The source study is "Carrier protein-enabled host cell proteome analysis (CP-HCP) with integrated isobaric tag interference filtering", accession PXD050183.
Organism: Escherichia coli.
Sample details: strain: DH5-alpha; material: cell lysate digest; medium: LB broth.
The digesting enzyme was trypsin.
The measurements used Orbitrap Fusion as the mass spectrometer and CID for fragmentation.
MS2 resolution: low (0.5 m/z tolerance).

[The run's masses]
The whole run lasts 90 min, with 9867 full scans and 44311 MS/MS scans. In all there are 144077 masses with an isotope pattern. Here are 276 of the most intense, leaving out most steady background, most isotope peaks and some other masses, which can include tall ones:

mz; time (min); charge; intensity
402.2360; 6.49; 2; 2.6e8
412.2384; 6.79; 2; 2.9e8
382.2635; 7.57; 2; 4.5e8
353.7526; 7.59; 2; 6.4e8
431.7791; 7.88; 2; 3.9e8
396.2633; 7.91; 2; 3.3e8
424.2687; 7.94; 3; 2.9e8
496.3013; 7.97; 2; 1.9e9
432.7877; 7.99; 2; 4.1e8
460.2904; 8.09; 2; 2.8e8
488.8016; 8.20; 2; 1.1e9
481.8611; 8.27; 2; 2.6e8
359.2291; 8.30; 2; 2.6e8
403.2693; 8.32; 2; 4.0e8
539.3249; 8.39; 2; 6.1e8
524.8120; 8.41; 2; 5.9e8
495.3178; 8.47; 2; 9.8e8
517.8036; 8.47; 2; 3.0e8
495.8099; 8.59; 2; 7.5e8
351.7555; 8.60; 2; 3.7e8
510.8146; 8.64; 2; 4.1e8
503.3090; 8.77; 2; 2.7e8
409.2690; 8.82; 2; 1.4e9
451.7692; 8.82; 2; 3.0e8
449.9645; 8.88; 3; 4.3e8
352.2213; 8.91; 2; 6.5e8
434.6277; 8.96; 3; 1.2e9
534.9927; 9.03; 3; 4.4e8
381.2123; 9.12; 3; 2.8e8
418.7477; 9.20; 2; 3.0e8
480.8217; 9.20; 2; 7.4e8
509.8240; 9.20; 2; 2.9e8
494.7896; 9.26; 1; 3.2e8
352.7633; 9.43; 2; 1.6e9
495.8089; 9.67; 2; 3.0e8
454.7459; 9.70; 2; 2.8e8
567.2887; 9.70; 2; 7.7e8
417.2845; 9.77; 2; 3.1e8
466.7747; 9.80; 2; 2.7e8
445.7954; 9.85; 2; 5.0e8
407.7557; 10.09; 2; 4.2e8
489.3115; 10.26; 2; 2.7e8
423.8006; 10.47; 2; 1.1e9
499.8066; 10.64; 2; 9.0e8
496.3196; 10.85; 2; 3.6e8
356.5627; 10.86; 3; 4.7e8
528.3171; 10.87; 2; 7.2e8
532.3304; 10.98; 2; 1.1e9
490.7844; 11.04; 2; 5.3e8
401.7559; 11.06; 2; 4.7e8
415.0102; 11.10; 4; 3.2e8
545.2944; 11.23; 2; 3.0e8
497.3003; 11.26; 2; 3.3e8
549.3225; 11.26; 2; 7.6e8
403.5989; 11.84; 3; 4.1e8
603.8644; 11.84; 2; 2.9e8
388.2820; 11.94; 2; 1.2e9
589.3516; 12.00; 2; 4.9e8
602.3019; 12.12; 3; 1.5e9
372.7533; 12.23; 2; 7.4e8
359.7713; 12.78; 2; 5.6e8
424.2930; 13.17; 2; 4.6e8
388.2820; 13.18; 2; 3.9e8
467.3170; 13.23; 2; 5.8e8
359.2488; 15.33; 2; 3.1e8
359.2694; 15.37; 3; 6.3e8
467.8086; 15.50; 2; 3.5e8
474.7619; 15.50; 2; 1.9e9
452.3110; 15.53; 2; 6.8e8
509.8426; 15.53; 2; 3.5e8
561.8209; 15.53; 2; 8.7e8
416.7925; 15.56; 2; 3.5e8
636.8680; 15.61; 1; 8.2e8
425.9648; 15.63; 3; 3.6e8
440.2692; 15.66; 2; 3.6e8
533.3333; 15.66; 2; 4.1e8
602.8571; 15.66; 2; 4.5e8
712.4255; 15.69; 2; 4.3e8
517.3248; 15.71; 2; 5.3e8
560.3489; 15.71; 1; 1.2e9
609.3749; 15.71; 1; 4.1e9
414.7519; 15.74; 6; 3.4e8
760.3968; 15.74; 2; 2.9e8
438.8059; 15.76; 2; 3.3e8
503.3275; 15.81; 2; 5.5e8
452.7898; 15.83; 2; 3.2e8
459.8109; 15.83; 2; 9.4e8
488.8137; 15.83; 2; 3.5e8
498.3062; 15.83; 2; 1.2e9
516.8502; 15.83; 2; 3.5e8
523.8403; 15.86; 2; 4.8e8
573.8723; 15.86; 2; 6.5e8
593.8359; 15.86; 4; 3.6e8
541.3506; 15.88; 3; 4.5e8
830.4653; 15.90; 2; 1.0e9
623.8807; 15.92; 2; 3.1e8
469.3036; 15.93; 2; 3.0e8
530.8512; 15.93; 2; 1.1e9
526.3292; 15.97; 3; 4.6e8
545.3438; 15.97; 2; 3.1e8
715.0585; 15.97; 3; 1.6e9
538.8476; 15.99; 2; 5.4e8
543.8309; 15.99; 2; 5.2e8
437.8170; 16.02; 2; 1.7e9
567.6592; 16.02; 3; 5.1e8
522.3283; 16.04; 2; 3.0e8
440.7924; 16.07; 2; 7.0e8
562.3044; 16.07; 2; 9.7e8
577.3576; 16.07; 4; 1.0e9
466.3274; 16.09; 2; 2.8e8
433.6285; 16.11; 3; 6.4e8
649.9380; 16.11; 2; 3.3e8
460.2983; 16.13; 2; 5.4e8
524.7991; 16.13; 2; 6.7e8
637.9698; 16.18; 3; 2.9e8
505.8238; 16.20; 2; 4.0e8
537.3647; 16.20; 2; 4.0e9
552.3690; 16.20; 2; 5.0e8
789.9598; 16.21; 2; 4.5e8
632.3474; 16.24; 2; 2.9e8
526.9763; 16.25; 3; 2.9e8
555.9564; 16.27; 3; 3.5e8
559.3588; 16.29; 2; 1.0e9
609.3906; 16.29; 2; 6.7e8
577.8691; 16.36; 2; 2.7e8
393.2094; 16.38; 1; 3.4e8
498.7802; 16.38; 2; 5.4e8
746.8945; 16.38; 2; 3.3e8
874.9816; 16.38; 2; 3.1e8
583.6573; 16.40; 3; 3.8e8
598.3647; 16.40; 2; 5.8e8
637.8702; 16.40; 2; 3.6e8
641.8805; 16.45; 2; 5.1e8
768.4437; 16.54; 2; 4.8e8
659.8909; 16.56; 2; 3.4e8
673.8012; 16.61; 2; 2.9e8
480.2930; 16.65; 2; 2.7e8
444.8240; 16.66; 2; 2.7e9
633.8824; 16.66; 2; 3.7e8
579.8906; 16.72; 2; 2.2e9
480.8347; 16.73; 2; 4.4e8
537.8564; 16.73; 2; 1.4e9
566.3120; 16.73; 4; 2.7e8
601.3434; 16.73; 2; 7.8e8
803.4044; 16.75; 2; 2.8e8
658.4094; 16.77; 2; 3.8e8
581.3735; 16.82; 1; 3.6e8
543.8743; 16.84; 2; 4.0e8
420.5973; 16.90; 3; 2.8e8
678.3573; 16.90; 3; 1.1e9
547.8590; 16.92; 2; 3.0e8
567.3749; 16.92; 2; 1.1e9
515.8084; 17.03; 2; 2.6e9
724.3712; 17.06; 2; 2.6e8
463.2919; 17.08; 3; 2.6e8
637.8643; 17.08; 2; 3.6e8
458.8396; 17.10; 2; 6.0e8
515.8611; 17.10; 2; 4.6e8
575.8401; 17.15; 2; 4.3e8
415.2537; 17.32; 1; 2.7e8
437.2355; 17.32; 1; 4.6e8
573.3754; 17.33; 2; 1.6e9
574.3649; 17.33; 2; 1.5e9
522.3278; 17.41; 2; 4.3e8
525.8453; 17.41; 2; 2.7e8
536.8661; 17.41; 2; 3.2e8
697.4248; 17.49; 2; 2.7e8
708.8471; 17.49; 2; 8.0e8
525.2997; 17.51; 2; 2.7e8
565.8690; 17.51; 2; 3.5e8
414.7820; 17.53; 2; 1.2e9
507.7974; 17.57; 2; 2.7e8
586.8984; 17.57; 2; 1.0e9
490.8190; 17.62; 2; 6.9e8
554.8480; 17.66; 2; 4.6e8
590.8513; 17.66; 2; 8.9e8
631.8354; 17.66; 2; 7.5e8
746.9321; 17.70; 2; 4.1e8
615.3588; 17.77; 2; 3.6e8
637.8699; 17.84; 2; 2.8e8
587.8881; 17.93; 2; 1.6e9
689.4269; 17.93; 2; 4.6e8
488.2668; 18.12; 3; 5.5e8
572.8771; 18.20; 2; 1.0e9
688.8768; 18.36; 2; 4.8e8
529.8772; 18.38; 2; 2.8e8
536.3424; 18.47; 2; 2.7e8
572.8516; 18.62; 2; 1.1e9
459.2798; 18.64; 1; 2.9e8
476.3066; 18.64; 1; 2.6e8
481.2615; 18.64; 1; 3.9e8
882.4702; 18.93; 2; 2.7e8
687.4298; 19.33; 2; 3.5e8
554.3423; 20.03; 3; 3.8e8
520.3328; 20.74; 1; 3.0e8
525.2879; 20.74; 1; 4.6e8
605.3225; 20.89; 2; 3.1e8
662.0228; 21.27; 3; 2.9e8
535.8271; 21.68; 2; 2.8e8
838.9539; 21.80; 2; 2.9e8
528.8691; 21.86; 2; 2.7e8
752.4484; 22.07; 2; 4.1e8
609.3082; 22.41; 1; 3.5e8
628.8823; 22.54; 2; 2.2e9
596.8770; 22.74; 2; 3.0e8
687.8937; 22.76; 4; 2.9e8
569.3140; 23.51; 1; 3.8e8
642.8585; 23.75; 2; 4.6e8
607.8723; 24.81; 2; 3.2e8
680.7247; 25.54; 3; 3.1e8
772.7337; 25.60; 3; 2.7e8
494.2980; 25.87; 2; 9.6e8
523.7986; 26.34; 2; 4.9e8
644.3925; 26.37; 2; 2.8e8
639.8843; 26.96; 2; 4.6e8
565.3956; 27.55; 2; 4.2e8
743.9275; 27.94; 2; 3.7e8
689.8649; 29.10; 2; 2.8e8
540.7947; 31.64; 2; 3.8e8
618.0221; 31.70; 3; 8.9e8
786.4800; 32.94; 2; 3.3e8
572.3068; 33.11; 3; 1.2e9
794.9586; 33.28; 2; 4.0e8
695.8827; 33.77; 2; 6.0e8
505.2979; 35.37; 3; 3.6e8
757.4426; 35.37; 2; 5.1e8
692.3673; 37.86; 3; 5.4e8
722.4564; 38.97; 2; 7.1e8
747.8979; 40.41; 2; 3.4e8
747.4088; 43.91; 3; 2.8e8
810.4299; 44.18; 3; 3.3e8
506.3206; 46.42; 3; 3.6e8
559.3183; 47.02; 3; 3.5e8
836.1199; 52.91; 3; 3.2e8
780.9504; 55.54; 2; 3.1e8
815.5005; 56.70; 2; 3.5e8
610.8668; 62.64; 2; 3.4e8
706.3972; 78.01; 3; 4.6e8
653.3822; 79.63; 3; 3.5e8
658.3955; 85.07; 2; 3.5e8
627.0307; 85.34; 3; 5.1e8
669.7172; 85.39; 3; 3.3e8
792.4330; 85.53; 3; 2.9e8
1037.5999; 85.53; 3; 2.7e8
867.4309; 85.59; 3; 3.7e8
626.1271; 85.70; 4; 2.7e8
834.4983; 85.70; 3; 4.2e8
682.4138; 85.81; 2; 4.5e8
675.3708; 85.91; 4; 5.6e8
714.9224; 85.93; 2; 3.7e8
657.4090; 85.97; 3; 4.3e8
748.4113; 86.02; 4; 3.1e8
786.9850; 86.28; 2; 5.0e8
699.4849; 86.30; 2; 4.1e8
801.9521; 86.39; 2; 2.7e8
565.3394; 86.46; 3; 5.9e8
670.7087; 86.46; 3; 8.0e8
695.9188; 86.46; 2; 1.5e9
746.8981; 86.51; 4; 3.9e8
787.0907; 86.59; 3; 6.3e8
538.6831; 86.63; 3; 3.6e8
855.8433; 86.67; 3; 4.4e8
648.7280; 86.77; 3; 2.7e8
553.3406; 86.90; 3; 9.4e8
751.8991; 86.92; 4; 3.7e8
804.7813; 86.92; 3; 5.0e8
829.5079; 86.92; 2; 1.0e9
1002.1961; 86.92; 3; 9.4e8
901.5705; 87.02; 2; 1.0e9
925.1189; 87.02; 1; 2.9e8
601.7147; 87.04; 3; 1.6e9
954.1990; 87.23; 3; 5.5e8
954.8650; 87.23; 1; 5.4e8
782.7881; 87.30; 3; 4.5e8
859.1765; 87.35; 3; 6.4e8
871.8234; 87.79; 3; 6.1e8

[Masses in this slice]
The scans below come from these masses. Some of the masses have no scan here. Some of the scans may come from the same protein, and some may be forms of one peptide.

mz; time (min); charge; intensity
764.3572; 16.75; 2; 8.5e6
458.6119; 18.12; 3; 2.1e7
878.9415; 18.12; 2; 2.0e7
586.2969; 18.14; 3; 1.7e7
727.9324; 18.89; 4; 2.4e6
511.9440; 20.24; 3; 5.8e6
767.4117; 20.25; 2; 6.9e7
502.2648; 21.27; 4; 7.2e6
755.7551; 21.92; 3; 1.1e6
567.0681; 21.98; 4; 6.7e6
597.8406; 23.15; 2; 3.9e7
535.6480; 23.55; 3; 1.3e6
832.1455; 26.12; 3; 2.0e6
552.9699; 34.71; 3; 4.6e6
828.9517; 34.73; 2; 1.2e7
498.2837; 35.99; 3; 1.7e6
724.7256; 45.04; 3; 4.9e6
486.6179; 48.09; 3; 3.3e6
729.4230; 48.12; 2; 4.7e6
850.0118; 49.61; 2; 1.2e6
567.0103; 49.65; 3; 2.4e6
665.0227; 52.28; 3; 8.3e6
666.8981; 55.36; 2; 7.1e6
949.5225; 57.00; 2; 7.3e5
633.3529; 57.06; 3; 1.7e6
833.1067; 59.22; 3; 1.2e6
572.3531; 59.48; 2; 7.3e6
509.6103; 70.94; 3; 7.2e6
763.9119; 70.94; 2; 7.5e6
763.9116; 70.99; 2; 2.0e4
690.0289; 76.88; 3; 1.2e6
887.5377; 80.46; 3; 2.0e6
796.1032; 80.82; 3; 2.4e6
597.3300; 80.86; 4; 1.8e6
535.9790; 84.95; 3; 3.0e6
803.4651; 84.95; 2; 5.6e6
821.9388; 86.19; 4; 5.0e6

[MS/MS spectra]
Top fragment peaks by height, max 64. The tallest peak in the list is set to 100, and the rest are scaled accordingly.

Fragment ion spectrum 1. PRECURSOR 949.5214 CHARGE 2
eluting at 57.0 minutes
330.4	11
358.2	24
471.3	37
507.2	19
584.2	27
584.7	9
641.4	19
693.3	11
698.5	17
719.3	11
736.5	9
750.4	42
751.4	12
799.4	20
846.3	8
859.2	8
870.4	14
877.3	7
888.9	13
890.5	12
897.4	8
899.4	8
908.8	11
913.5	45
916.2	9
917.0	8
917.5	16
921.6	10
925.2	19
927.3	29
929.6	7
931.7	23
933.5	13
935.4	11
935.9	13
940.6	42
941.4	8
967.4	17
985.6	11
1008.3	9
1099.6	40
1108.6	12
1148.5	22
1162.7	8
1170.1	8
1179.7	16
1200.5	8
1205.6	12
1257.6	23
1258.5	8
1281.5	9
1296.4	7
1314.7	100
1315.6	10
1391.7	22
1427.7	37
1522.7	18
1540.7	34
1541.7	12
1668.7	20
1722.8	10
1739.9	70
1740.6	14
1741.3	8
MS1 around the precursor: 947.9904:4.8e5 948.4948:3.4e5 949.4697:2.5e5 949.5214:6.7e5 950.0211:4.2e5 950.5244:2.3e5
Ions assigned:
693.3  y4
750.4  y5 +G
913.5  y6 +Y
1099.6  y7 +W
1200.5  y8 +T
1257.6  y9 +G
1314.7  y10 +G
1427.7  y11 +I
1540.7  y12 +L
358.2  b1 +[TMT6plex]-Q
471.3  b2 +L
641.4  b4 +IG
698.5  b5 +G
799.4  b6 +T
985.6  b7 +W
1148.5  b8 +Y
1205.6  b9 +G
1391.7  b11 +GE
1522.7  b12 +M
330.4  a1
940.6  parent-H2O 2+
751.4  y5 M+1
1258.5  y9 M+1
1315.6  y10 M+1
1541.7  y12 M+1
Sequence: [TMT6plex]-QLIGGTWYGGEMK[TMT6plex] [very high]
Source protein: Phosphoenolpyruvate carboxykinase (ATP) (pckA, Q8X733)

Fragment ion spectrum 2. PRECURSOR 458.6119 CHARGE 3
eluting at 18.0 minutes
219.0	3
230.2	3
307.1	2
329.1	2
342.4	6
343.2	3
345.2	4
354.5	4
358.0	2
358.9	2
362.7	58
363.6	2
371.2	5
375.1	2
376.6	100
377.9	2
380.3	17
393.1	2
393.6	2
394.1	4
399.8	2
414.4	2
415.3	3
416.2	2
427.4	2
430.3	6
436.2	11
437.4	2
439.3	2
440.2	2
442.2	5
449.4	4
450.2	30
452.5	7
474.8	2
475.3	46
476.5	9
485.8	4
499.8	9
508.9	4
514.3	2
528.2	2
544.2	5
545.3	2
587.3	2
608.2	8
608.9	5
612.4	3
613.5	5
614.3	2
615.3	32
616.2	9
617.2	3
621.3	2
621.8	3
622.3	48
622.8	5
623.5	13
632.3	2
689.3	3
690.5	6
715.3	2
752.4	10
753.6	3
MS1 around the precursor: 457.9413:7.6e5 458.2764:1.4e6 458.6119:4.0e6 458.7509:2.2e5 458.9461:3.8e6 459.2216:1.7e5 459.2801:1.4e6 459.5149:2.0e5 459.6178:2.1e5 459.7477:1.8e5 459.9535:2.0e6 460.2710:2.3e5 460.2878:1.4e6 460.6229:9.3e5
Ions assigned:
475.3  y2 +VK[TMT6plex]
622.3  y3 +F
380.3  y4 2+ +H
544.2  b2 +[TMT6plex]-WQ
615.3  b3 +A
752.4  b4 +H
376.6  b4 2+
450.2  b5 2+ +F
499.8  b6 2+ +V
587.3  a3
476.5  y2 M+1
545.3  b2 M+1
616.2  b3 M+1
753.6  b4 M+1
Sequence: [TMT6plex]-WQAHFVK[TMT6plex] [very high]
Source protein: Phosphoenolpyruvate carboxykinase (ATP) (pckA, Q8X733)

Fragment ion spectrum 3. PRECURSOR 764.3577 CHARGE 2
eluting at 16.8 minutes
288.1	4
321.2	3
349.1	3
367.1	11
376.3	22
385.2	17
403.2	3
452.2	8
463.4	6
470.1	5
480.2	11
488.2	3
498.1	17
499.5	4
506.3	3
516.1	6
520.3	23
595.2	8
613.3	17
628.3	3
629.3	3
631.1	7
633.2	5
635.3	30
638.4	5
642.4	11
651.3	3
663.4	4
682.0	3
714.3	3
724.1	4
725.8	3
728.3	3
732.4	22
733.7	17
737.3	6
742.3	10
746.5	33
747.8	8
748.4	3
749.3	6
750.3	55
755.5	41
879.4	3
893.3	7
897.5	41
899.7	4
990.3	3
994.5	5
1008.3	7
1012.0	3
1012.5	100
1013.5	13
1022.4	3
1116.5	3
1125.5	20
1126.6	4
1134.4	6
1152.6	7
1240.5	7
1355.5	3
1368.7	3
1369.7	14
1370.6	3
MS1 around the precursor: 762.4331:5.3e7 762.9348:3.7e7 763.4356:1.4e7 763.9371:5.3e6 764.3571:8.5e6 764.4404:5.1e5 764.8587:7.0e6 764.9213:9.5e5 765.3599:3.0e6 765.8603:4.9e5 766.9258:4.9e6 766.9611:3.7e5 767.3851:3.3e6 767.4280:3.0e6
Ions assigned:
376.3  y1 +K[TMT6plex]
463.4  y2 +S
520.3  y3 +G
635.3  y4 +D
750.3  y5 +D
897.5  y6 +F
1012.5  y7 +D
1125.5  y8 +I
642.4  y10 2+ +GT
403.2  b4
516.1  b5 +I
631.1  b6 +D
893.3  b8 +FD
1008.3  b9 +D
732.4  y5-H2O
879.4  y6-H2O
994.5  y7-H2O
385.2  b4-H2O
498.1  b5-H2O
613.3  b6-H2O
990.3  b9-H2O
1134.4  b11-H2O
488.2  a5
755.5  parent-H2O 2+
1013.5  y7 M+1
1126.6  y8 M+1
Sequence: EDGTIDFDDGSK[TMT6plex] [very high]
Source protein: Phosphoenolpyruvate carboxykinase (ATP) (pckA, Q8X733)

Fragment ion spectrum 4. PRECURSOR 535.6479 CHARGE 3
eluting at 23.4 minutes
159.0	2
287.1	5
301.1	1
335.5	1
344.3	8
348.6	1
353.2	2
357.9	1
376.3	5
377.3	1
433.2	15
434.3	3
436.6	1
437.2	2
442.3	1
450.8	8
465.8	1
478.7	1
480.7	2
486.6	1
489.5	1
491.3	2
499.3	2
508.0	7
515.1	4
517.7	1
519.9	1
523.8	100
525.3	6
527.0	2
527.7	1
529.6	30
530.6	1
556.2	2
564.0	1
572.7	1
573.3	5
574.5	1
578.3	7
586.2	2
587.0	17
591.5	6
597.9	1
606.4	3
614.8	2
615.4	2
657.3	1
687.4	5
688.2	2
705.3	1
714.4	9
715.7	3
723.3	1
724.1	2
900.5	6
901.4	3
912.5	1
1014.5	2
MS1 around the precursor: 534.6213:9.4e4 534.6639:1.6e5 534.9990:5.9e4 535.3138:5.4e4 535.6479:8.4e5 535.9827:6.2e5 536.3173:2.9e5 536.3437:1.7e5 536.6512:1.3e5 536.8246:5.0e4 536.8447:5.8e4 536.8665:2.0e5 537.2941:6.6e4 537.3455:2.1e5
Ions assigned:
376.3  y1 +K[TMT6plex]
433.2  y2 +G
525.3  y8 2+
714.4  b5
900.5  b6 +W
450.8  b6 2+
1014.5  b7 +N
508.0  b7 2+
587.0  b9 2+ +GT
615.4  b10 2+ +G
687.4  y5-H2O
344.3  y5-H2O 2+
437.2  y6-H2O 2+
606.4  b10-H2O 2+
529.6  parent-H2O 3+
377.3  y1 M+1
434.3  y2 M+1
688.2  y5-H2O M+1
901.4  b6 M+1
Sequence: [TMT6plex]-LVNTGWNGTGK[TMT6plex] [very high]
Source protein: Phosphoenolpyruvate carboxykinase (ATP) (pckA, Q8X733)

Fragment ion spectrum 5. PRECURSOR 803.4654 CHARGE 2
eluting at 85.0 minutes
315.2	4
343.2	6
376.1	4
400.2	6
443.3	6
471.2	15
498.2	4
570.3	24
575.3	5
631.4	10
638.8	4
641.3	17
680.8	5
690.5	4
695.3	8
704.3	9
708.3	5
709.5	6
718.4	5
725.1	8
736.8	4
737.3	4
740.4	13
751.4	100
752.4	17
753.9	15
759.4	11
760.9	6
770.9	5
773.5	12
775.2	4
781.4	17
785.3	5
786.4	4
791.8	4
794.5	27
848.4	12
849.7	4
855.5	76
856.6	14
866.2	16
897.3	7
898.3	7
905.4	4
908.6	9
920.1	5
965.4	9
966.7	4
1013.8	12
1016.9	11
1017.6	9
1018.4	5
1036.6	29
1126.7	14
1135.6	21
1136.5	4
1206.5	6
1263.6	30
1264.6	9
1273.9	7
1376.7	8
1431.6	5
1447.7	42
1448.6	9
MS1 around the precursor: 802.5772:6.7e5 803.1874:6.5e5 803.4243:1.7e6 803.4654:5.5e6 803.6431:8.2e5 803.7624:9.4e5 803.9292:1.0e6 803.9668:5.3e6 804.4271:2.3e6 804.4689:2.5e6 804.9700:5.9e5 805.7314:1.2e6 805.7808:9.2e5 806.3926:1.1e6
Ions assigned:
751.4  y7
376.1  y7 2+
965.4  y9 +VD
1036.6  y10 +A
1135.6  y11 +V
1206.5  y12 +A
1263.6  y13 +G
343.2  b1 +[TMT6plex]-L
400.2  b2 +G
471.2  b3 +A
570.3  b4 +V
641.3  b5 +A
740.4  b6 +V
855.5  b7 +D
1126.7  b10 +TGI
1431.6  b13 +FTG
575.3  y5-H2O
848.4  y8-H2O
443.3  a3
794.5  parent-H2O 2+
752.4  y7 M+1
856.6  b7 M+1
1136.5  y11 M+1
1264.6  y13 M+1
Sequence: [TMT6plex]-LGAVAVDTGIFTGR [very high]
Source protein: Phosphoenolpyruvate carboxykinase (ATP) (pckA, Q8X733)

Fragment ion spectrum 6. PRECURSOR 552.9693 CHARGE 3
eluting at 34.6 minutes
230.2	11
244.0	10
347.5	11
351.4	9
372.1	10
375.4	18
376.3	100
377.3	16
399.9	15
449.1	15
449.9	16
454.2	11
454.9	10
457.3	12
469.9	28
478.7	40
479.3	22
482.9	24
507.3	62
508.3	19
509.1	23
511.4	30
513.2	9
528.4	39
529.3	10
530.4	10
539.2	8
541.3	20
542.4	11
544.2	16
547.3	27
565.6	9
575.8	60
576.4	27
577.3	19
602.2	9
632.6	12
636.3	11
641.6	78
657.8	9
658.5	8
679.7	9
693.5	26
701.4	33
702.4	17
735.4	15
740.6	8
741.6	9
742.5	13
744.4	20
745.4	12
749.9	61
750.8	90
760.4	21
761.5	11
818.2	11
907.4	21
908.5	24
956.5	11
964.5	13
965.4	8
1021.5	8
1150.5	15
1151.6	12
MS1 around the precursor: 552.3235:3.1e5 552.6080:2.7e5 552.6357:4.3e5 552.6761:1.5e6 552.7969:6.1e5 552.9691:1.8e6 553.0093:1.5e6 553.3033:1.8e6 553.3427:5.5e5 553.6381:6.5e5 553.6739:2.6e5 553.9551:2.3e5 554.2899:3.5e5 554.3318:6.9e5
Compared with scan 1, the neutral mass is about 241.14 Da lighter. Shared peaks include scan 1's y4. Shifted by that mass: that scan's b7 to 744.4 (b5 here), b9 to 964.5 (b7 here), b11 to 1150.5 (b9 here).
Ions assigned:
376.3  y1 +K[TMT6plex]
507.3  y2 +M
636.3  y3 +E
693.5  y4 +G
657.8  y10 2+
744.4  b5
454.2  b6 2+ +Y
964.5  b7 +G
482.9  b7 2+
1021.5  b8 +G
511.4  b8 2+
1150.5  b9 +E
575.8  b9 2+
641.6  b10 2+ +M
457.3  b3 or y6 2+
547.3  parent-H2O 3+
377.3  y1 M+1
508.3  y2 M+1
745.4  b5 M+1
965.4  b7 M+1
1151.6  b9 M+1
Sequence: [TMT6plex]-IGGTWYGGEMK[TMT6plex] [very high]
Source protein: Phosphoenolpyruvate carboxykinase (ATP) (pckA, Q8X733)

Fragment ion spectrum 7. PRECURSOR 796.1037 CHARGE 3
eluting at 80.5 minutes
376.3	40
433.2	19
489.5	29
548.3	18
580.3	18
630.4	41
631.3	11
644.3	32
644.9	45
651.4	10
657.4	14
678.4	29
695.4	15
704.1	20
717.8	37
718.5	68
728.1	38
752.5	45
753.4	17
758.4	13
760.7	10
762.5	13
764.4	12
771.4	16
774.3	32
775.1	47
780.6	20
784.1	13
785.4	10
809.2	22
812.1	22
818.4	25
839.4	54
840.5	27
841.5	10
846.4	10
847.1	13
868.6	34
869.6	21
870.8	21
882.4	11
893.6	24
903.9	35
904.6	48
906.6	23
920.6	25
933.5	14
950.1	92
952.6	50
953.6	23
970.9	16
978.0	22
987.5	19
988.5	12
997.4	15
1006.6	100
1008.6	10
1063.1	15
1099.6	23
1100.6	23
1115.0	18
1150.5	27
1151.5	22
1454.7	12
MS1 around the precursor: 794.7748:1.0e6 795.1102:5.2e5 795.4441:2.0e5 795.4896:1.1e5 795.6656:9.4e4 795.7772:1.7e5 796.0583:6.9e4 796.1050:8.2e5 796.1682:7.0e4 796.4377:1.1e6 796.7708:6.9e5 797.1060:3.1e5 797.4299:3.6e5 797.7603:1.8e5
Ions assigned:
376.3  y1 +K[TMT6plex]
548.3  y3 +TA
695.4  y4 +F
752.5  y5 +G
839.4  y6 +S
952.6  y7 +L
1099.6  y8 +F
764.4  y11 2+ +QYH
630.4  b4
758.4  b5 +Q
987.5  b7 +TQ
1150.5  b8 +Y
644.3  b9 2+ +H
717.8  b10 2+ +F
774.3  b11 2+ +L
846.4  b13 2+ +SG
678.4  y4-NH3
809.2  b12-H2O 2+
631.3  b4 M+1
753.4  y5 M+1
840.5  y6 M+1
953.6  y7 M+1
988.5  b7 M+1
1151.5  b8 M+1
Sequence: [TMT6plex]-LTADQTQYHFLSGFTAK[TMT6plex] [very high]
Source protein: Phosphoenolpyruvate carboxykinase (ATP) (pckA, Q8X733)

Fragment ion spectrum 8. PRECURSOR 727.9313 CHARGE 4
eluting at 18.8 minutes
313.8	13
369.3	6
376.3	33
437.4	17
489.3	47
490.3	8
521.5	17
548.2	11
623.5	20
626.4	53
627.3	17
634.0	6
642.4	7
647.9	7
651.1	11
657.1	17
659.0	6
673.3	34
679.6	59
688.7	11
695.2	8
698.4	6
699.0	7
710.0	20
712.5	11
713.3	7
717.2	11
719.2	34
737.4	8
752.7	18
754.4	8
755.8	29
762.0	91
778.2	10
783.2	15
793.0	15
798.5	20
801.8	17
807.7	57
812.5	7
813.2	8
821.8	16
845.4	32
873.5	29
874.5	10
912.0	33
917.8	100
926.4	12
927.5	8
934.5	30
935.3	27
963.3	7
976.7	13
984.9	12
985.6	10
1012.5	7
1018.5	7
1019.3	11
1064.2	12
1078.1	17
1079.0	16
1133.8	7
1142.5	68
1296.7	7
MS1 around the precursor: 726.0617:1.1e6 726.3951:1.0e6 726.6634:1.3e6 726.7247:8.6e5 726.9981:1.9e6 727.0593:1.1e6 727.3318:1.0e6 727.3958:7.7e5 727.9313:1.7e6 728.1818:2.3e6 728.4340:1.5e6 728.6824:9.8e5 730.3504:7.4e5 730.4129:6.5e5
Ions assigned:
376.3  y1 +K[TMT6plex]
489.3  y2 +L
626.4  y3 +H
754.4  y4 +Q
521.5  y6 2+ +TW
783.2  y11 2+
1018.5  y13 2+ +NK[TMT6plex]
679.6  y13 3+
873.5  b4
437.4  b4 2+
673.3  b6 2+ +NK[TMT6plex]
778.2  b8 2+ +PL
821.8  b9 2+ +S
548.2  b9 3+
934.5  b11 2+ +PE
623.5  b11 3+
984.9  b12 2+ +T
1078.1  b13 2+ +W
719.2  b13 3+
1142.5  b14 2+ +Q
762.0  b14 3+
807.7  b15 3+ +H
845.4  b16 3+ +L
737.4  y4-NH3
812.5  b9-H2O 2+
313.8  y3 2+ or b2-H2O 2+
755.8  y15 3+ or b14-H2O 3+
490.3  y2 M+1
627.3  y3 M+1
874.5  b4 M+1
Sequence: [TMT6plex]-GK[TMT6plex]NDNK[TMT6plex]PLSPETWQHLK[TMT6plex] [very high]
Source protein: Phosphoenolpyruvate carboxykinase (ATP) (pckA, Q8X733)

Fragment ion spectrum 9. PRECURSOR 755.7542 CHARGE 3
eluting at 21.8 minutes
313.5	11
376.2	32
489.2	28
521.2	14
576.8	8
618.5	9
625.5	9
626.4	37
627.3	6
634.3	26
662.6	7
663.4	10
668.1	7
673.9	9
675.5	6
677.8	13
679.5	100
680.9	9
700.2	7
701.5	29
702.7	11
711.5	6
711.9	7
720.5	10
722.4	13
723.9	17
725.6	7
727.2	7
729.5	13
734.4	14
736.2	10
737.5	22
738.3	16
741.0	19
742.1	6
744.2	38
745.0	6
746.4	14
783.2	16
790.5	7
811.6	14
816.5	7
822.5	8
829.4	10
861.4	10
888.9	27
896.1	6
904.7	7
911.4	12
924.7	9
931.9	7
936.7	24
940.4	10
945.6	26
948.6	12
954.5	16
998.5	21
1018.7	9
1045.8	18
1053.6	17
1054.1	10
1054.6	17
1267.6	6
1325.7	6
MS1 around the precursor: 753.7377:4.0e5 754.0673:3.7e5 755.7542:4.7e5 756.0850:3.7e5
Against scan 8, this peptide measures about 643.46 Da lighter. Shared peaks include scan 8's y1, y2, y3, y6 2+, y11 2+, y13 2+ and y13 3+. Shifted by that mass, divided by the ion's charge: scan 8's b12 2+ to 663.4 (b10 2+ here).
Ions assigned:
376.2  y1 +K[TMT6plex]
489.2  y2 +L
626.4  y3 +H
940.4  y5 +WQ
521.2  y6 2+ +T
1267.6  y8 +PE
634.3  y8 2+
677.8  y9 2+ +S
734.4  y10 2+ +L
783.2  y11 2+ +P
1018.7  y13 2+ +NK[TMT6plex]
679.5  y13 3+
701.5  b4
911.4  b6 +PL
998.5  b7 +S
1325.7  b10 +PET
663.4  b10 2+
888.9  b13 2+ +WQH
945.6  b14 2+ +L
576.8  y7-H2O 2+
625.5  y8-H2O 2+
725.6  y10-H2O 2+
936.7  b14-H2O 2+
627.3  y3 M+1
Sequence: NDNK[TMT6plex]PLSPETWQHLK[TMT6plex] [very high]
Source protein: Phosphoenolpyruvate carboxykinase (ATP) (pckA, Q8X733)

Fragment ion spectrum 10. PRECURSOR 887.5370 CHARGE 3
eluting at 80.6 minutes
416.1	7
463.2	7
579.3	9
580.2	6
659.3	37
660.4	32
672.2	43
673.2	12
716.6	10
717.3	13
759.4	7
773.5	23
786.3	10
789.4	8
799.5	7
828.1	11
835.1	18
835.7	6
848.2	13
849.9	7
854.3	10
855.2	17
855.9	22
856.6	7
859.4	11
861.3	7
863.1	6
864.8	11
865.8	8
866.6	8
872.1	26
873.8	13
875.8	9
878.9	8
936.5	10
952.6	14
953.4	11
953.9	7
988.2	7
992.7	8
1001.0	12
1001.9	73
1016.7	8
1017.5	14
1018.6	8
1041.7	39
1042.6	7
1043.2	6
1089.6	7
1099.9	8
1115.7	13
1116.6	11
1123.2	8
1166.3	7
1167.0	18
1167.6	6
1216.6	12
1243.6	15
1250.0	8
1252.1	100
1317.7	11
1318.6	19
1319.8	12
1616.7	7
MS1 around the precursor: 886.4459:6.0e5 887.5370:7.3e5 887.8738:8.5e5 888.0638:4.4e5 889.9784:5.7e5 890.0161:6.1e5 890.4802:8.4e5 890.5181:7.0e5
Ions assigned:
463.2  y2 +SK[TMT6plex]
1016.7  y5 +K[TMT6plex]PV
1115.7  y6 +V
672.2  y8 2+ +N[Deamidated]I
786.3  y10 2+ +ID
855.2  y11 2+ +H
936.5  y12 2+ +Y
1041.7  y14 2+ +PI
1123.2  y15 2+ +Y
1167.0  y16 2+ +S
416.1  b2 +[TMT6plex]-VS
579.3  b3 +Y
789.4  b5 +PI
952.6  b6 +Y
1089.6  b7 +H
1317.7  b9 +ID
717.3  b10 2+ +N[Deamidated]
773.5  b11 2+ +I
1001.9  b13 2+ +VK[TMT6plex]
1099.9  b15 2+ +PV
659.3  y4 or b9 2+
953.4  b6 M+1
1116.6  y6 M+1
Sequence: [TMT6plex]-VSYPIYHIDN[Deamidated]IVK[TMT6plex]PVSK[TMT6plex] [moderate]; [TMT6plex]-VSYPIYHIDNIVK[TMT6plex]PVSK[TMT6plex] picked at isotope +1 [very low]
Source protein: Phosphoenolpyruvate carboxykinase (ATP) (pckA, Q8X733), if the peptide is right

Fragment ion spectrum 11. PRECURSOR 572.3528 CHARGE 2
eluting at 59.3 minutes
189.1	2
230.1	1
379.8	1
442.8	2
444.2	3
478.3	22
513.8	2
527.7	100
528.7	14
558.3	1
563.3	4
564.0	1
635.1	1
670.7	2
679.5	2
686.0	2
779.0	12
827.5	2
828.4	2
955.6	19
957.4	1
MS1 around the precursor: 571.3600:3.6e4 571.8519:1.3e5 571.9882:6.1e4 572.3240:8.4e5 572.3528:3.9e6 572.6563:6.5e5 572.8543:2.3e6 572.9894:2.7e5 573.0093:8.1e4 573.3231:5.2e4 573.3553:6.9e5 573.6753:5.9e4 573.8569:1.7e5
Ions assigned:
189.1  y2 +VA
827.5  b6
955.6  b8 +GA
563.3  parent-H2O 2+
Sequence: [TMT6plex]-GVLTNLGAVA [low]
Source protein: Phosphoenolpyruvate carboxykinase (ATP) (pckA, Q8X733), if the peptide is right

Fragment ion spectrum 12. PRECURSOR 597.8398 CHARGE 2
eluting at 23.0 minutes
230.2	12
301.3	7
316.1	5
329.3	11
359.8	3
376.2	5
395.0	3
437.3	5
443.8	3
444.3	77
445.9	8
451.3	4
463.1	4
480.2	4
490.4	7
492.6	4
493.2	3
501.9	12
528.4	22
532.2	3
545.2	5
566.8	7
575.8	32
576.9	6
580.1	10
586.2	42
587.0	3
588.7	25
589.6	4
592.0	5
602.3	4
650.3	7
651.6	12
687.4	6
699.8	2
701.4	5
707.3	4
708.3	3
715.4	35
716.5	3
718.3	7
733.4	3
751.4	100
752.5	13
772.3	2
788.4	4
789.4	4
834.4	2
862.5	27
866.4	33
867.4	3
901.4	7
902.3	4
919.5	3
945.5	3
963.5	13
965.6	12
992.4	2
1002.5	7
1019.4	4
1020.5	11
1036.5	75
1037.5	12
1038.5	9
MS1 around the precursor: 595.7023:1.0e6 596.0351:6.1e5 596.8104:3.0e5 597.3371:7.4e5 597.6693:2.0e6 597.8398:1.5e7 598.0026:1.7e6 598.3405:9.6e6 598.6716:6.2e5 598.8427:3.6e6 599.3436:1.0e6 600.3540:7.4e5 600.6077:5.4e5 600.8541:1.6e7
Against scan 5, this peptide measures about 411.25 Da lighter. Recurring here: scan 5's y7 and y7 2+. Shifted by that mass: scan 5's b6 to 329.3 (b1 here), b7 to 444.3 (b2 here), b10 to 715.4 (b5 here), b13 to 1020.5 (b8 here).
Ions assigned:
480.2  y4
650.3  y6 +GI
751.4  y7 +T
376.2  y7 2+
866.4  y8 +D
329.3  b1 +[TMT6plex]-V
444.3  b2 +D
545.2  b3 +T
602.3  b4 +G
715.4  b5 +I
862.5  b6 +F
963.5  b7 +T
1020.5  b8 +G
316.1  y3-NH3
463.1  y4-NH3
733.4  y7-H2O
945.5  b7-H2O
1002.5  b8-H2O
301.3  a1
687.4  a5
834.4  a6
588.7  parent-H2O 2+
716.5  b5 M+1
752.5  y7 M+1
867.4  y8 M+1
Sequence: [TMT6plex]-VDTGIFTGR [very high]
Source protein: Phosphoenolpyruvate carboxykinase (ATP) (pckA, Q8X733)

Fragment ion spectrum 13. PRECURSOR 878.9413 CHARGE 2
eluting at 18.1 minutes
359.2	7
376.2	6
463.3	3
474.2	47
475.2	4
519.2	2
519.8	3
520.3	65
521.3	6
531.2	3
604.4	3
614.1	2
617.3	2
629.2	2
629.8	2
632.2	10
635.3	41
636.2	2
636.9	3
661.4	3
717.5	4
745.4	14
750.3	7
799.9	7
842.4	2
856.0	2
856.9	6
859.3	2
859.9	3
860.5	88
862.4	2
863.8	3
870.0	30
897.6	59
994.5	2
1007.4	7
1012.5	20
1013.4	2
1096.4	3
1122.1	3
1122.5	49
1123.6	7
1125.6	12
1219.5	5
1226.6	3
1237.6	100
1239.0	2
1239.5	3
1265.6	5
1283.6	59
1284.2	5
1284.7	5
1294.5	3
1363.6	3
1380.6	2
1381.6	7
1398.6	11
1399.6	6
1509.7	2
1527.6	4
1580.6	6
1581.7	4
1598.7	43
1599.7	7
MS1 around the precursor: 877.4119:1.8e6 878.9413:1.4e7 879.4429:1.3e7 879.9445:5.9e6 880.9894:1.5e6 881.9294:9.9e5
Relative to scan 3, this peptide measures about 229.17 Da heavier. Shared peaks include scan 3's y1, y2, y3, y4, y5, y6, y7 and y8. Shifted by that mass: scan 3's b4 to 632.2, b5 to 745.4, b6 to 860.5, b8 to 1122.5, b9 to 1237.6.
Ions assigned:
376.2  y1 +K[TMT6plex]
463.3  y2 +S
520.3  y3 +G
635.3  y4 +D
750.3  y5 +D
897.6  y6 +F
1012.5  y7 +D
1125.6  y8 +I
1226.6  y9 +T
1283.6  y10 +G
1398.6  y11 +D
474.2  b2 +[TMT6plex]-ED
531.2  b3 +G
632.2  b4 +T
745.4  b5 +I
860.5  b6 +D
1007.4  b7 +F
1122.5  b8 +D
1237.6  b9 +D
1294.5  b10 +G
617.3  y4-H2O
994.5  y7-H2O
1265.6  y10-H2O
1380.6  y11-H2O
842.4  b6-H2O
1219.5  b9-H2O
1363.6  b11-H2O
604.4  a4
717.5  a5
870.0  parent-H2O 2+
475.2  b2 M+1
521.3  y3 M+1
636.2  y4 M+1
1013.4  y7 M+1
1123.6  b8 M+1
1399.6  y11 M+1
Sequence: [TMT6plex]-EDGTIDFDDGSK[TMT6plex] [very high]
Source protein: Phosphoenolpyruvate carboxykinase (ATP) (pckA, Q8X733)

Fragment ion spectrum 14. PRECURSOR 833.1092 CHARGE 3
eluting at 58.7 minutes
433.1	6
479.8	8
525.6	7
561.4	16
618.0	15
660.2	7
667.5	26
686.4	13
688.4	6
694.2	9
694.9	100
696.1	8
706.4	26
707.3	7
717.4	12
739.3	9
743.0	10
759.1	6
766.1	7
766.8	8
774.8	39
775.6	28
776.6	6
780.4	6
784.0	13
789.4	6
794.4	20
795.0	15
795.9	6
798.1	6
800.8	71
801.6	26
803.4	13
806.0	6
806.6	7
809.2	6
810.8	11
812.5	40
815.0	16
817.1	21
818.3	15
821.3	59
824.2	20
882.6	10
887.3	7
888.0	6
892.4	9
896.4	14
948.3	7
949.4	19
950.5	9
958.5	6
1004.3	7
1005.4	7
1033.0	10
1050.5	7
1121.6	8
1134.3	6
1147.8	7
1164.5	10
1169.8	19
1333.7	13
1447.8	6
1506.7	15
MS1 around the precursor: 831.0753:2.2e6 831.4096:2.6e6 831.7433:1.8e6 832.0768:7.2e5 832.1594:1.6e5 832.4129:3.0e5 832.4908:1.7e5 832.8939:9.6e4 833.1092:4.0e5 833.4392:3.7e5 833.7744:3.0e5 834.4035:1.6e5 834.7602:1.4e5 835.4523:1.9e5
Ions assigned:
433.1  y2 +GK[TMT6plex]
706.4  y5 +N[Deamidated]GT
892.4  y6 +W
949.4  y7 +G
1050.5  y8 +T
1164.5  y9 +N
806.0  y13 2+
887.3  b7
958.5  b8 +A
1121.6  b9 +Y
561.4  b9 2+
618.0  b10 2+ +L
1333.7  b11 +V
667.5  b11 2+
1447.8  b12 +N
774.8  b13 2+ +T
803.4  b14 2+ +G
1033.0  b18 2+
766.1  b13-H2O 2+
794.4  b14-H2O 2+
896.4  b15 2+ or y15-H2O 2+
707.3  y5 M+1
950.5  y7 M+1
Sequence: [TMT6plex]-MQAAGAQAYLVNTGWN[Deamidated]GTGK[TMT6plex] [high]
Source protein: Phosphoenolpyruvate carboxykinase (ATP) (pckA, Q8X733)

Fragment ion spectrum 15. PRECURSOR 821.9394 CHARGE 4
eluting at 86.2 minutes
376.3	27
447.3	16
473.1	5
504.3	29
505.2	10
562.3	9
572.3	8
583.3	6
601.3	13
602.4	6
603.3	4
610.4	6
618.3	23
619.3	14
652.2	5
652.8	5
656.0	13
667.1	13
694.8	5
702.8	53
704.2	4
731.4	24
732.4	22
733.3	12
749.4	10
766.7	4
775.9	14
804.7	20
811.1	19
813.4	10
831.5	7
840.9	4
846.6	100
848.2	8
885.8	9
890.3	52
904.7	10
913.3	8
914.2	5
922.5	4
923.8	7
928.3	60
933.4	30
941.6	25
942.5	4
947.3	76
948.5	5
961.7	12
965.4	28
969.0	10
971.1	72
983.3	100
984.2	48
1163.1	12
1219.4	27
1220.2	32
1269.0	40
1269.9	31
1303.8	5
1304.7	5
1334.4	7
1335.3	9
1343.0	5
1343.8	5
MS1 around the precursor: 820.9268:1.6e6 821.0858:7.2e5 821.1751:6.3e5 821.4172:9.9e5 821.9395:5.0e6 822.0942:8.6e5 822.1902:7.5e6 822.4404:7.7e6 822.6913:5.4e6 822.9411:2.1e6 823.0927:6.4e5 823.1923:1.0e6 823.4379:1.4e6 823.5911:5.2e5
Ions assigned:
376.3  y1 +K[TMT6plex]
447.3  y2 +A
504.3  y3 +G
618.3  y4 +N
749.4  y5 +M
961.7  y7 +IV
913.3  y12 2+
941.6  y13 2+ +G
1220.2  y18 2+
610.4  b10 2+
667.1  b11 2+ +L
702.8  b12 2+ +A
804.7  b14 2+ +GF
983.3  b15 2+ +K[TMT6plex]
656.0  b15 3+
1269.0  b20 2+
1334.4  b21 2+ +M
601.3  y4-NH3
831.5  y6-NH3
933.4  a8
846.6  b7 or b20 3+
1219.4  b10 or b19 2+
505.2  y3 M+1
602.4  y4-NH3 M+1
Sequence: NMFIRPSDEELAGFK[TMT6plex]PDFIVMNGAK[TMT6plex] [very high]
Source protein: Phosphoenolpyruvate carboxykinase (ATP) (pckA, Q8X733)

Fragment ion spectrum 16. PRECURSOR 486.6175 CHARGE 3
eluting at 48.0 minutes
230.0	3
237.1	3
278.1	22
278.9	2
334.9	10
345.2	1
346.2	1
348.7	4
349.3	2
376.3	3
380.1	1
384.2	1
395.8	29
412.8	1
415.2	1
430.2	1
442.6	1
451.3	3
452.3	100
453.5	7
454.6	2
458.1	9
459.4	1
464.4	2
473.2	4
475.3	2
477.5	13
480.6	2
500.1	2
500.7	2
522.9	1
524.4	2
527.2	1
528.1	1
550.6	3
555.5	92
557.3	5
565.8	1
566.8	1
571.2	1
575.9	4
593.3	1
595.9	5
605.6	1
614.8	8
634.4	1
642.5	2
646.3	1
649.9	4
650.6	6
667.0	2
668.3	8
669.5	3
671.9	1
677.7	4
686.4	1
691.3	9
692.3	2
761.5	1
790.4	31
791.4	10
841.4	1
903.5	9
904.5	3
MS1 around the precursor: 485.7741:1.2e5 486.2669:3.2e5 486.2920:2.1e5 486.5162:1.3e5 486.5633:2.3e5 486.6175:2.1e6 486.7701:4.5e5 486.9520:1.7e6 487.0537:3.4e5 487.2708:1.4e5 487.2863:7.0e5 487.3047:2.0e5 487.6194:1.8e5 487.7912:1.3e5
Ions assigned:
458.1  y4
555.5  y5 +P
278.1  y5 2+
668.3  y6 +L
334.9  y6 2+
691.3  b5
790.4  b6 +V
395.8  b6 2+
903.5  b7 +L
452.3  b7 2+
642.5  b11 2+
477.5  y9-H2O 2+
692.3  b5 M+1
791.4  b6 M+1
904.5  b7 M+1
Sequence: [TMT6plex]-ADAFGVLPPVSR [high]
Source protein: Phosphoenolpyruvate carboxykinase (ATP) (pckA, Q8X733)

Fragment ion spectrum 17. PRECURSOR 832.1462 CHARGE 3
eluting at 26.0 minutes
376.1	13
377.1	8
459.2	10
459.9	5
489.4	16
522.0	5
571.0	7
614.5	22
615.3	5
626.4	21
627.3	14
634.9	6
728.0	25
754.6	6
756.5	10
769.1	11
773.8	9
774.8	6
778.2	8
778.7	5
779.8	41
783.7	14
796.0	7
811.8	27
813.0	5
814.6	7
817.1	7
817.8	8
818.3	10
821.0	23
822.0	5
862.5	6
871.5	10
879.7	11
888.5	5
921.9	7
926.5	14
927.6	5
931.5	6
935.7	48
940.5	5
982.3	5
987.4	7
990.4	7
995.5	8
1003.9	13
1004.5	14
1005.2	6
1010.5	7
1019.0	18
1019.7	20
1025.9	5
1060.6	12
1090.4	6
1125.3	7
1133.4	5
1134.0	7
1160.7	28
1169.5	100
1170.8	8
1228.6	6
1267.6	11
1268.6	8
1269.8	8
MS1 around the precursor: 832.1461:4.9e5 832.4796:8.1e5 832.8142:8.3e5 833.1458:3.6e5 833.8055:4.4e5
Compared with scan 9, the neutral mass is about 229.18 Da heavier. Shared peaks include scan 9's y1, y2, y3, y5, y8 and y13 2+. Shifted by that mass, divided by the ion's charge: scan 9's b10 2+ to 778.2, b13 2+ to 1003.9.
Ions assigned:
376.1  y1 +K[TMT6plex]
489.4  y2 +L
626.4  y3 +H
754.6  y4 +Q
940.5  y5 +W
1267.6  y8 +PET
1019.0  y13 2+
459.2  b2 +[TMT6plex]-ND
571.0  b6 2+
614.5  b7 2+ +S
778.2  b10 2+ +PET
1003.9  b13 2+ +WQH
1010.5  b5-NH3
769.1  b10-H2O 2+
1268.6  y8 M+1
Sequence: [TMT6plex]-NDNK[TMT6plex]PLSPETWQHLK[TMT6plex] [very high]
Source protein: Phosphoenolpyruvate carboxykinase (ATP) (pckA, Q8X733)

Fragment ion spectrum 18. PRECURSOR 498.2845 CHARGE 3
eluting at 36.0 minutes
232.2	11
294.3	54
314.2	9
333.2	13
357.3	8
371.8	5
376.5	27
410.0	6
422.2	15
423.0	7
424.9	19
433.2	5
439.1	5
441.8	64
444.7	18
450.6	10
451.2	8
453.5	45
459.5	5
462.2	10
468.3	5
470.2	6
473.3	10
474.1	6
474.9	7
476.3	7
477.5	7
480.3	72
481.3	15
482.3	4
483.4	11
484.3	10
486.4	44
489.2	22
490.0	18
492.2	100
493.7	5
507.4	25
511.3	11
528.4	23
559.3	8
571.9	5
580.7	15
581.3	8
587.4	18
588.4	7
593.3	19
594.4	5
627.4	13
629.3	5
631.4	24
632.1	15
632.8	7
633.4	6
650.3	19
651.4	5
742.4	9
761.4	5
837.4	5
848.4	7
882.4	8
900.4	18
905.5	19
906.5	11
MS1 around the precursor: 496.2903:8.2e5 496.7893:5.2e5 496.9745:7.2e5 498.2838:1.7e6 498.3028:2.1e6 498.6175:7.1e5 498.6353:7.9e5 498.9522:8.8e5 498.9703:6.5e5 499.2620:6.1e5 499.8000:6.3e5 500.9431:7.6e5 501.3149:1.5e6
Against scan 5, this peptide measures about 113.08 Da lighter. Shared peaks include scan 5's y7 2+. Moved by the same mass: scan 5's b5 to 528.4 (b4 here), b6 to 627.4 (b5 here), b7 to 742.4 (b6 here).
Ions assigned:
232.2  y2 +GR
333.2  y3 +T
480.3  y4 +F
593.3  y5 +I
650.3  y6 +G
376.5  y7 2+ +T
483.4  y9 2+ +VD
528.4  b4
627.4  b5 +V
742.4  b6 +D
371.8  b6 2+
422.2  b7 2+ +T
900.4  b8 +G
450.6  b8 2+
507.4  b9 2+ +I
580.7  b10 2+ +F
631.4  b11 2+ +T
462.2  y4-H2O
848.4  y8-H2O
882.4  b8-H2O
441.8  b8-H2O 2+
492.2  parent-H2O 3+
481.3  y4 M+1
594.4  y5 M+1
651.4  y6 M+1
Sequence: [TMT6plex]-GAVAVDTGIFTGR [very high]
Source protein: Phosphoenolpyruvate carboxykinase (ATP) (pckA, Q8X733)

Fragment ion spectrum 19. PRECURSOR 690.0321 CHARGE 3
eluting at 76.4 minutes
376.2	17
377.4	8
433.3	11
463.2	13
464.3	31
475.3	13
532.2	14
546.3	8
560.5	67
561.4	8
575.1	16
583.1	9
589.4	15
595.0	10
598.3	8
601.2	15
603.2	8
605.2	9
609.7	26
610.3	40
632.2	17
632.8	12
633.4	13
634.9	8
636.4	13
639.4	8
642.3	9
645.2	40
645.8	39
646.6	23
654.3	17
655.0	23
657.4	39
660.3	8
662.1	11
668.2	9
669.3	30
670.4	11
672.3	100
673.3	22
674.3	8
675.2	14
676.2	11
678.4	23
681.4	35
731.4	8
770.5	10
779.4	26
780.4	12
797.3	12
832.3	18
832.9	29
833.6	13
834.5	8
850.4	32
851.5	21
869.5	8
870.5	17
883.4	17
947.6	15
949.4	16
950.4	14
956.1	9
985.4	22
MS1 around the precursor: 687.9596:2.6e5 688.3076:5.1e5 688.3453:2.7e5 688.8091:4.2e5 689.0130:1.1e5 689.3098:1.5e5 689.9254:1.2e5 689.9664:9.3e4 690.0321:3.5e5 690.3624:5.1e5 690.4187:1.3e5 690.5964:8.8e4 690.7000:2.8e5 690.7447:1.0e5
Ions assigned:
632.2  y5
779.4  y6 +F
850.4  y7 +A
949.4  y8 +V
475.3  y8 2+
642.3  b4
560.5  b8 2+
610.3  b9 2+ +V
645.2  b10 2+ +A
947.6  b15 2+
780.4  y6 M+1
851.5  y7 M+1
Sequence: [TMT6plex]-QGLNSENFVAFNLTER [high]
Source protein: Phosphoenolpyruvate carboxykinase (ATP) (pckA, Q8X733)

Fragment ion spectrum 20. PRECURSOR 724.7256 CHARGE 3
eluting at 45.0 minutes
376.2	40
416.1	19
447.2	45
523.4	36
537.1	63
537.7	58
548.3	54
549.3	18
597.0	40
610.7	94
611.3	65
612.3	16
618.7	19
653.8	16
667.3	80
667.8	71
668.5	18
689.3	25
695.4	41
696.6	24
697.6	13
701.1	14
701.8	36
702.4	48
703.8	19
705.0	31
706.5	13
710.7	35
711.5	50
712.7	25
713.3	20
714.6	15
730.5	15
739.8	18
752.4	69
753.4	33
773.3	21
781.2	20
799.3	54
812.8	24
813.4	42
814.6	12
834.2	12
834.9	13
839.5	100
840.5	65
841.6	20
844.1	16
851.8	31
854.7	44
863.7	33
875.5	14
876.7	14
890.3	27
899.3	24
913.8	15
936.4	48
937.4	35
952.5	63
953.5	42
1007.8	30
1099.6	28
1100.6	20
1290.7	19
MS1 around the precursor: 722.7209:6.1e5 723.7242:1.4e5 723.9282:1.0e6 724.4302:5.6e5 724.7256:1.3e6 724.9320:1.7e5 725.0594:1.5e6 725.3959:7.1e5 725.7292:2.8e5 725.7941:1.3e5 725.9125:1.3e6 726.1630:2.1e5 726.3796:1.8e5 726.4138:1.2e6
Compared with scan 7, the neutral mass is about 214.13 Da lighter. Recurring here: scan 7's y1, y3, y4, y5, y6, y7 and y8. Shifted by that mass, divided by the ion's charge: scan 7's b4 to 416.1 (b2 here), b7 to 773.3 (b5 here), b9 2+ to 537.1 (b7 2+ here), b10 2+ to 610.7 (b8 2+ here), b11 2+ to 667.3 (b9 2+ here).
Ions assigned:
376.2  y1 +K[TMT6plex]
447.2  y2 +A
548.3  y3 +T
695.4  y4 +F
752.4  y5 +G
839.5  y6 +S
952.5  y7 +L
1099.6  y8 +F
416.1  b2 +[TMT6plex]-AD
773.3  b5 +QTQ
537.1  b7 2+ +YH
610.7  b8 2+ +F
667.3  b9 2+ +L
710.7  b10 2+ +S
739.8  b11 2+ +G
813.4  b12 2+ +F
863.7  b13 2+ +T
899.3  b14 2+ +A
730.5  b11-H2O 2+
618.7  y9 2+ or y14-H2O 3+
936.4  b6 or y14 2+
549.3  y3 M+1
696.6  y4 M+1
753.4  y5 M+1
840.5  y6 M+1
953.5  y7 M+1
1100.6  y8 M+1
Sequence: [TMT6plex]-ADQTQYHFLSGFTAK[TMT6plex] [very high]
Source protein: Phosphoenolpyruvate carboxykinase (ATP) (pckA, Q8X733)

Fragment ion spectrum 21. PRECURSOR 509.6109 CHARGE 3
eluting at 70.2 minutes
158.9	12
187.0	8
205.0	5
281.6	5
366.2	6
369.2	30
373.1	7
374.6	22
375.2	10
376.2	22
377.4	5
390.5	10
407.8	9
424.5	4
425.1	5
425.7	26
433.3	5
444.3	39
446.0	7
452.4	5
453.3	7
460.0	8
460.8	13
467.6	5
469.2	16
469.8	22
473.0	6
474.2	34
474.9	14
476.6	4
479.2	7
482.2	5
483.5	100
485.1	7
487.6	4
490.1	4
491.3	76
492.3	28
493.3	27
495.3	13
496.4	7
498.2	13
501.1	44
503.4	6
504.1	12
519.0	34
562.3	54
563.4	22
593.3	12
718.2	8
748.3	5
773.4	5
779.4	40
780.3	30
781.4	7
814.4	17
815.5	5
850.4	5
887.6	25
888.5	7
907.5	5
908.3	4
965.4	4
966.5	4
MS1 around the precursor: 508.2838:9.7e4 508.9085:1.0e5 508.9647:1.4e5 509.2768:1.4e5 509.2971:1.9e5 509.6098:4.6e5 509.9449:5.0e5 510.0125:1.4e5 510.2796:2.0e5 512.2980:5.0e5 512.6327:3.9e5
Ions assigned:
376.2  y1 +K[TMT6plex]
491.3  y2 +D
562.3  y3 +A
748.3  y4 +W
374.6  y4 2+
593.3  b3 +[TMT6plex]-DTF
779.4  b4 +W
390.5  b4 2+
965.4  b5 +W
483.5  b5 2+
519.0  b6 2+ +A
474.2  b5-H2O 2+ or y2-NH3
158.9  W immonium
377.4  y1 M+1
492.3  y2 M+1
563.4  y3 M+1
Sequence: [TMT6plex]-DTFWWADK[TMT6plex] [very high]
Source protein: Phosphoenolpyruvate carboxykinase (ATP) (pckA, Q8X733)

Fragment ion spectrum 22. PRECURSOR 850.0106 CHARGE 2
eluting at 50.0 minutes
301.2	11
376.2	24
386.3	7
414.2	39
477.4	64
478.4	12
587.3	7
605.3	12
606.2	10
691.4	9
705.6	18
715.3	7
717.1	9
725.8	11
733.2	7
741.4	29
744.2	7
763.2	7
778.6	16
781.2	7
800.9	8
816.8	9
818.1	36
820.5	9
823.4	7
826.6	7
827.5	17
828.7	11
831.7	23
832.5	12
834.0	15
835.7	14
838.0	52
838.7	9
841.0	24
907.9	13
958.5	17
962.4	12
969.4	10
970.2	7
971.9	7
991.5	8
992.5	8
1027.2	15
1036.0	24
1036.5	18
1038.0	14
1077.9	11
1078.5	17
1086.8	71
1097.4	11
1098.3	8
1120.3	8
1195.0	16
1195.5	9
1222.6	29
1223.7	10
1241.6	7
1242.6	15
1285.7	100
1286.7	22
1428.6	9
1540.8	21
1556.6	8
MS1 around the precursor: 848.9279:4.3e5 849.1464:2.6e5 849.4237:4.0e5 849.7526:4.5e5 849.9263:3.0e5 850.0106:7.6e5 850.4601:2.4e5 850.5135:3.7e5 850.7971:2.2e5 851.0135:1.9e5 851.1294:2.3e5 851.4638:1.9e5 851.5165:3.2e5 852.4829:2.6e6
Ions assigned:
376.2  y1 +K[TMT6plex]
477.4  y2 +T
691.4  y4 +VD
958.5  y7 +LPG
1285.7  y10 +PTE
301.2  b1 +[TMT6plex]-A
414.2  b2 +I
741.4  b5 +PTE
1222.6  b10
827.5  y6-H2O
991.5  b8-NH3
386.3  a2
841.0  parent-H2O 2+
478.4  y2 M+1
1223.7  b10 M+1
1286.7  y10 M+1
Sequence: [TMT6plex]-AIPTELPGVDTK[TMT6plex] [very high]
Source protein: Phosphoenolpyruvate carboxykinase (ATP) (pckA, Q8X733)

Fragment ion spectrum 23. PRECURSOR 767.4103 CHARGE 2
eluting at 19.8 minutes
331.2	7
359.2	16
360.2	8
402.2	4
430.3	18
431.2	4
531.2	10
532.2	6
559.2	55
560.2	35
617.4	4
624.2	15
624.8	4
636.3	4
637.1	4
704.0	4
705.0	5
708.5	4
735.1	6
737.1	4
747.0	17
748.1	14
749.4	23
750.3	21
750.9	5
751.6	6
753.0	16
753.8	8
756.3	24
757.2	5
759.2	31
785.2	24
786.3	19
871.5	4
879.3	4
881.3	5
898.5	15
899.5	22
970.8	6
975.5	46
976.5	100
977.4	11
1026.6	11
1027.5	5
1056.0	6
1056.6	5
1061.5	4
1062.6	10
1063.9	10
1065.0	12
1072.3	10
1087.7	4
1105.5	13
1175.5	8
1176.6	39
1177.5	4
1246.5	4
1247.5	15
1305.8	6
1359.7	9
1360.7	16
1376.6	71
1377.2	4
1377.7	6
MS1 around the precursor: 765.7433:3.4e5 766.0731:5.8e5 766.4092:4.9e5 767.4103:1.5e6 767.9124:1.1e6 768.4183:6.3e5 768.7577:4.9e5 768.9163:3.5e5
Ions assigned:
636.3  y5
749.4  y6 +I
975.5  y8 +PE
430.3  b2 +[TMT6plex]-EA
559.2  b3 +E
898.5  b6 +PEI
1061.5  b7 +Y
1246.5  b9 +NA
1359.7  b10 +I
331.2  a1
402.2  a2
531.2  a3
359.2  b1 or y3
431.2  b2 M+1
Sequence: [TMT6plex]-EAEPEIYNAIR [very high]
Source protein: Phosphoenolpyruvate carboxykinase (ATP) (pckA, Q8X733)

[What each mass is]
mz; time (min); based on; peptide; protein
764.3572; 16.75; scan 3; EDGTIDFDDGSK[TMT6plex]; pckA
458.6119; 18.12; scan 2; [TMT6plex]-WQAHFVK[TMT6plex]; pckA
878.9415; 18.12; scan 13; [TMT6plex]-EDGTIDFDDGSK[TMT6plex]; pckA
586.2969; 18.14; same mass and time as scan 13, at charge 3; [TMT6plex]-EDGTIDFDDGSK[TMT6plex]; pckA
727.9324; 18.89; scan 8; [TMT6plex]-GK[TMT6plex]NDNK[TMT6plex]PLSPETWQHLK[TMT6plex]; pckA
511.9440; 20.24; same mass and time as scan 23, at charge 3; [TMT6plex]-EAEPEIYNAIR; pckA
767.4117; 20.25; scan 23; [TMT6plex]-EAEPEIYNAIR; pckA
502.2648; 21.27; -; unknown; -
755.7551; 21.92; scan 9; NDNK[TMT6plex]PLSPETWQHLK[TMT6plex]; pckA
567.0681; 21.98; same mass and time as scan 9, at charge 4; NDNK[TMT6plex]PLSPETWQHLK[TMT6plex]; pckA
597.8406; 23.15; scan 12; [TMT6plex]-VDTGIFTGR; pckA
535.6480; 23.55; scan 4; [TMT6plex]-LVNTGWNGTGK[TMT6plex]; pckA
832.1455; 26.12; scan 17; [TMT6plex]-NDNK[TMT6plex]PLSPETWQHLK[TMT6plex]; pckA
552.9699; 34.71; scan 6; [TMT6plex]-IGGTWYGGEMK[TMT6plex]; pckA
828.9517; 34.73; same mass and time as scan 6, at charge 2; [TMT6plex]-IGGTWYGGEMK[TMT6plex]; pckA
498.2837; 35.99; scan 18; [TMT6plex]-GAVAVDTGIFTGR; pckA
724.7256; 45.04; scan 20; [TMT6plex]-ADQTQYHFLSGFTAK[TMT6plex]; pckA
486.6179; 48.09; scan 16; [TMT6plex]-ADAFGVLPPVSR; pckA
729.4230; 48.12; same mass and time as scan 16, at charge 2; [TMT6plex]-ADAFGVLPPVSR; pckA
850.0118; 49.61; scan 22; [TMT6plex]-AIPTELPGVDTK[TMT6plex]; pckA
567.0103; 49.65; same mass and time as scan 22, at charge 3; [TMT6plex]-AIPTELPGVDTK[TMT6plex]; pckA
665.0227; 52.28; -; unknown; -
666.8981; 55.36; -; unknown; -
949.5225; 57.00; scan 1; [TMT6plex]-QLIGGTWYGGEMK[TMT6plex]; pckA
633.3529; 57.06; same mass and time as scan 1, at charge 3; [TMT6plex]-QLIGGTWYGGEMK[TMT6plex]; pckA
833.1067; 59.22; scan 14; [TMT6plex]-MQAAGAQAYLVNTGWN[Deamidated]GTGK[TMT6plex]; pckA
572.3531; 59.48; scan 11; [TMT6plex]-GVLTNLGAVA (uncertain); pckA, if the peptide is right
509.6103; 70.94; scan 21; [TMT6plex]-DTFWWADK[TMT6plex]; pckA
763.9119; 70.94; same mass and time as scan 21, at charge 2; [TMT6plex]-DTFWWADK[TMT6plex]; pckA
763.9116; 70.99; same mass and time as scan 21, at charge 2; [TMT6plex]-DTFWWADK[TMT6plex]; pckA
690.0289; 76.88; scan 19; [TMT6plex]-QGLNSENFVAFNLTER; pckA
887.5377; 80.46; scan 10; [TMT6plex]-VSYPIYHIDN[Deamidated]IVK[TMT6plex]PVSK[TMT6plex] (uncertain); pckA, if the peptide is right
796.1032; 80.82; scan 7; [TMT6plex]-LTADQTQYHFLSGFTAK[TMT6plex]; pckA
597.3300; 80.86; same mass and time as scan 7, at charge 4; [TMT6plex]-LTADQTQYHFLSGFTAK[TMT6plex]; pckA
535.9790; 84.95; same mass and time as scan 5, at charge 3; [TMT6plex]-LGAVAVDTGIFTGR; pckA
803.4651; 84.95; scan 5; [TMT6plex]-LGAVAVDTGIFTGR; pckA
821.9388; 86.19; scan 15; NMFIRPSDEELAGFK[TMT6plex]PDFIVMNGAK[TMT6plex]; pckA

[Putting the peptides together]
- Scans 1, 2, 3, 4, 5, 6, 7, 8, 9, 12, 13, 14, 15, 16, 17, 18, 19, 20, 21, 22 and 23: 19 peptides of Phosphoenolpyruvate carboxykinase (ATP) (pckA, Q8X733). These scans cover residues 52-65, 80-87, 90-106, 143-174, 183-198, 200-212, 295-305, 317-328, 362-390, 429-448 and 481-492 of its 540 residues. Scans 10 and 11 may belong here too.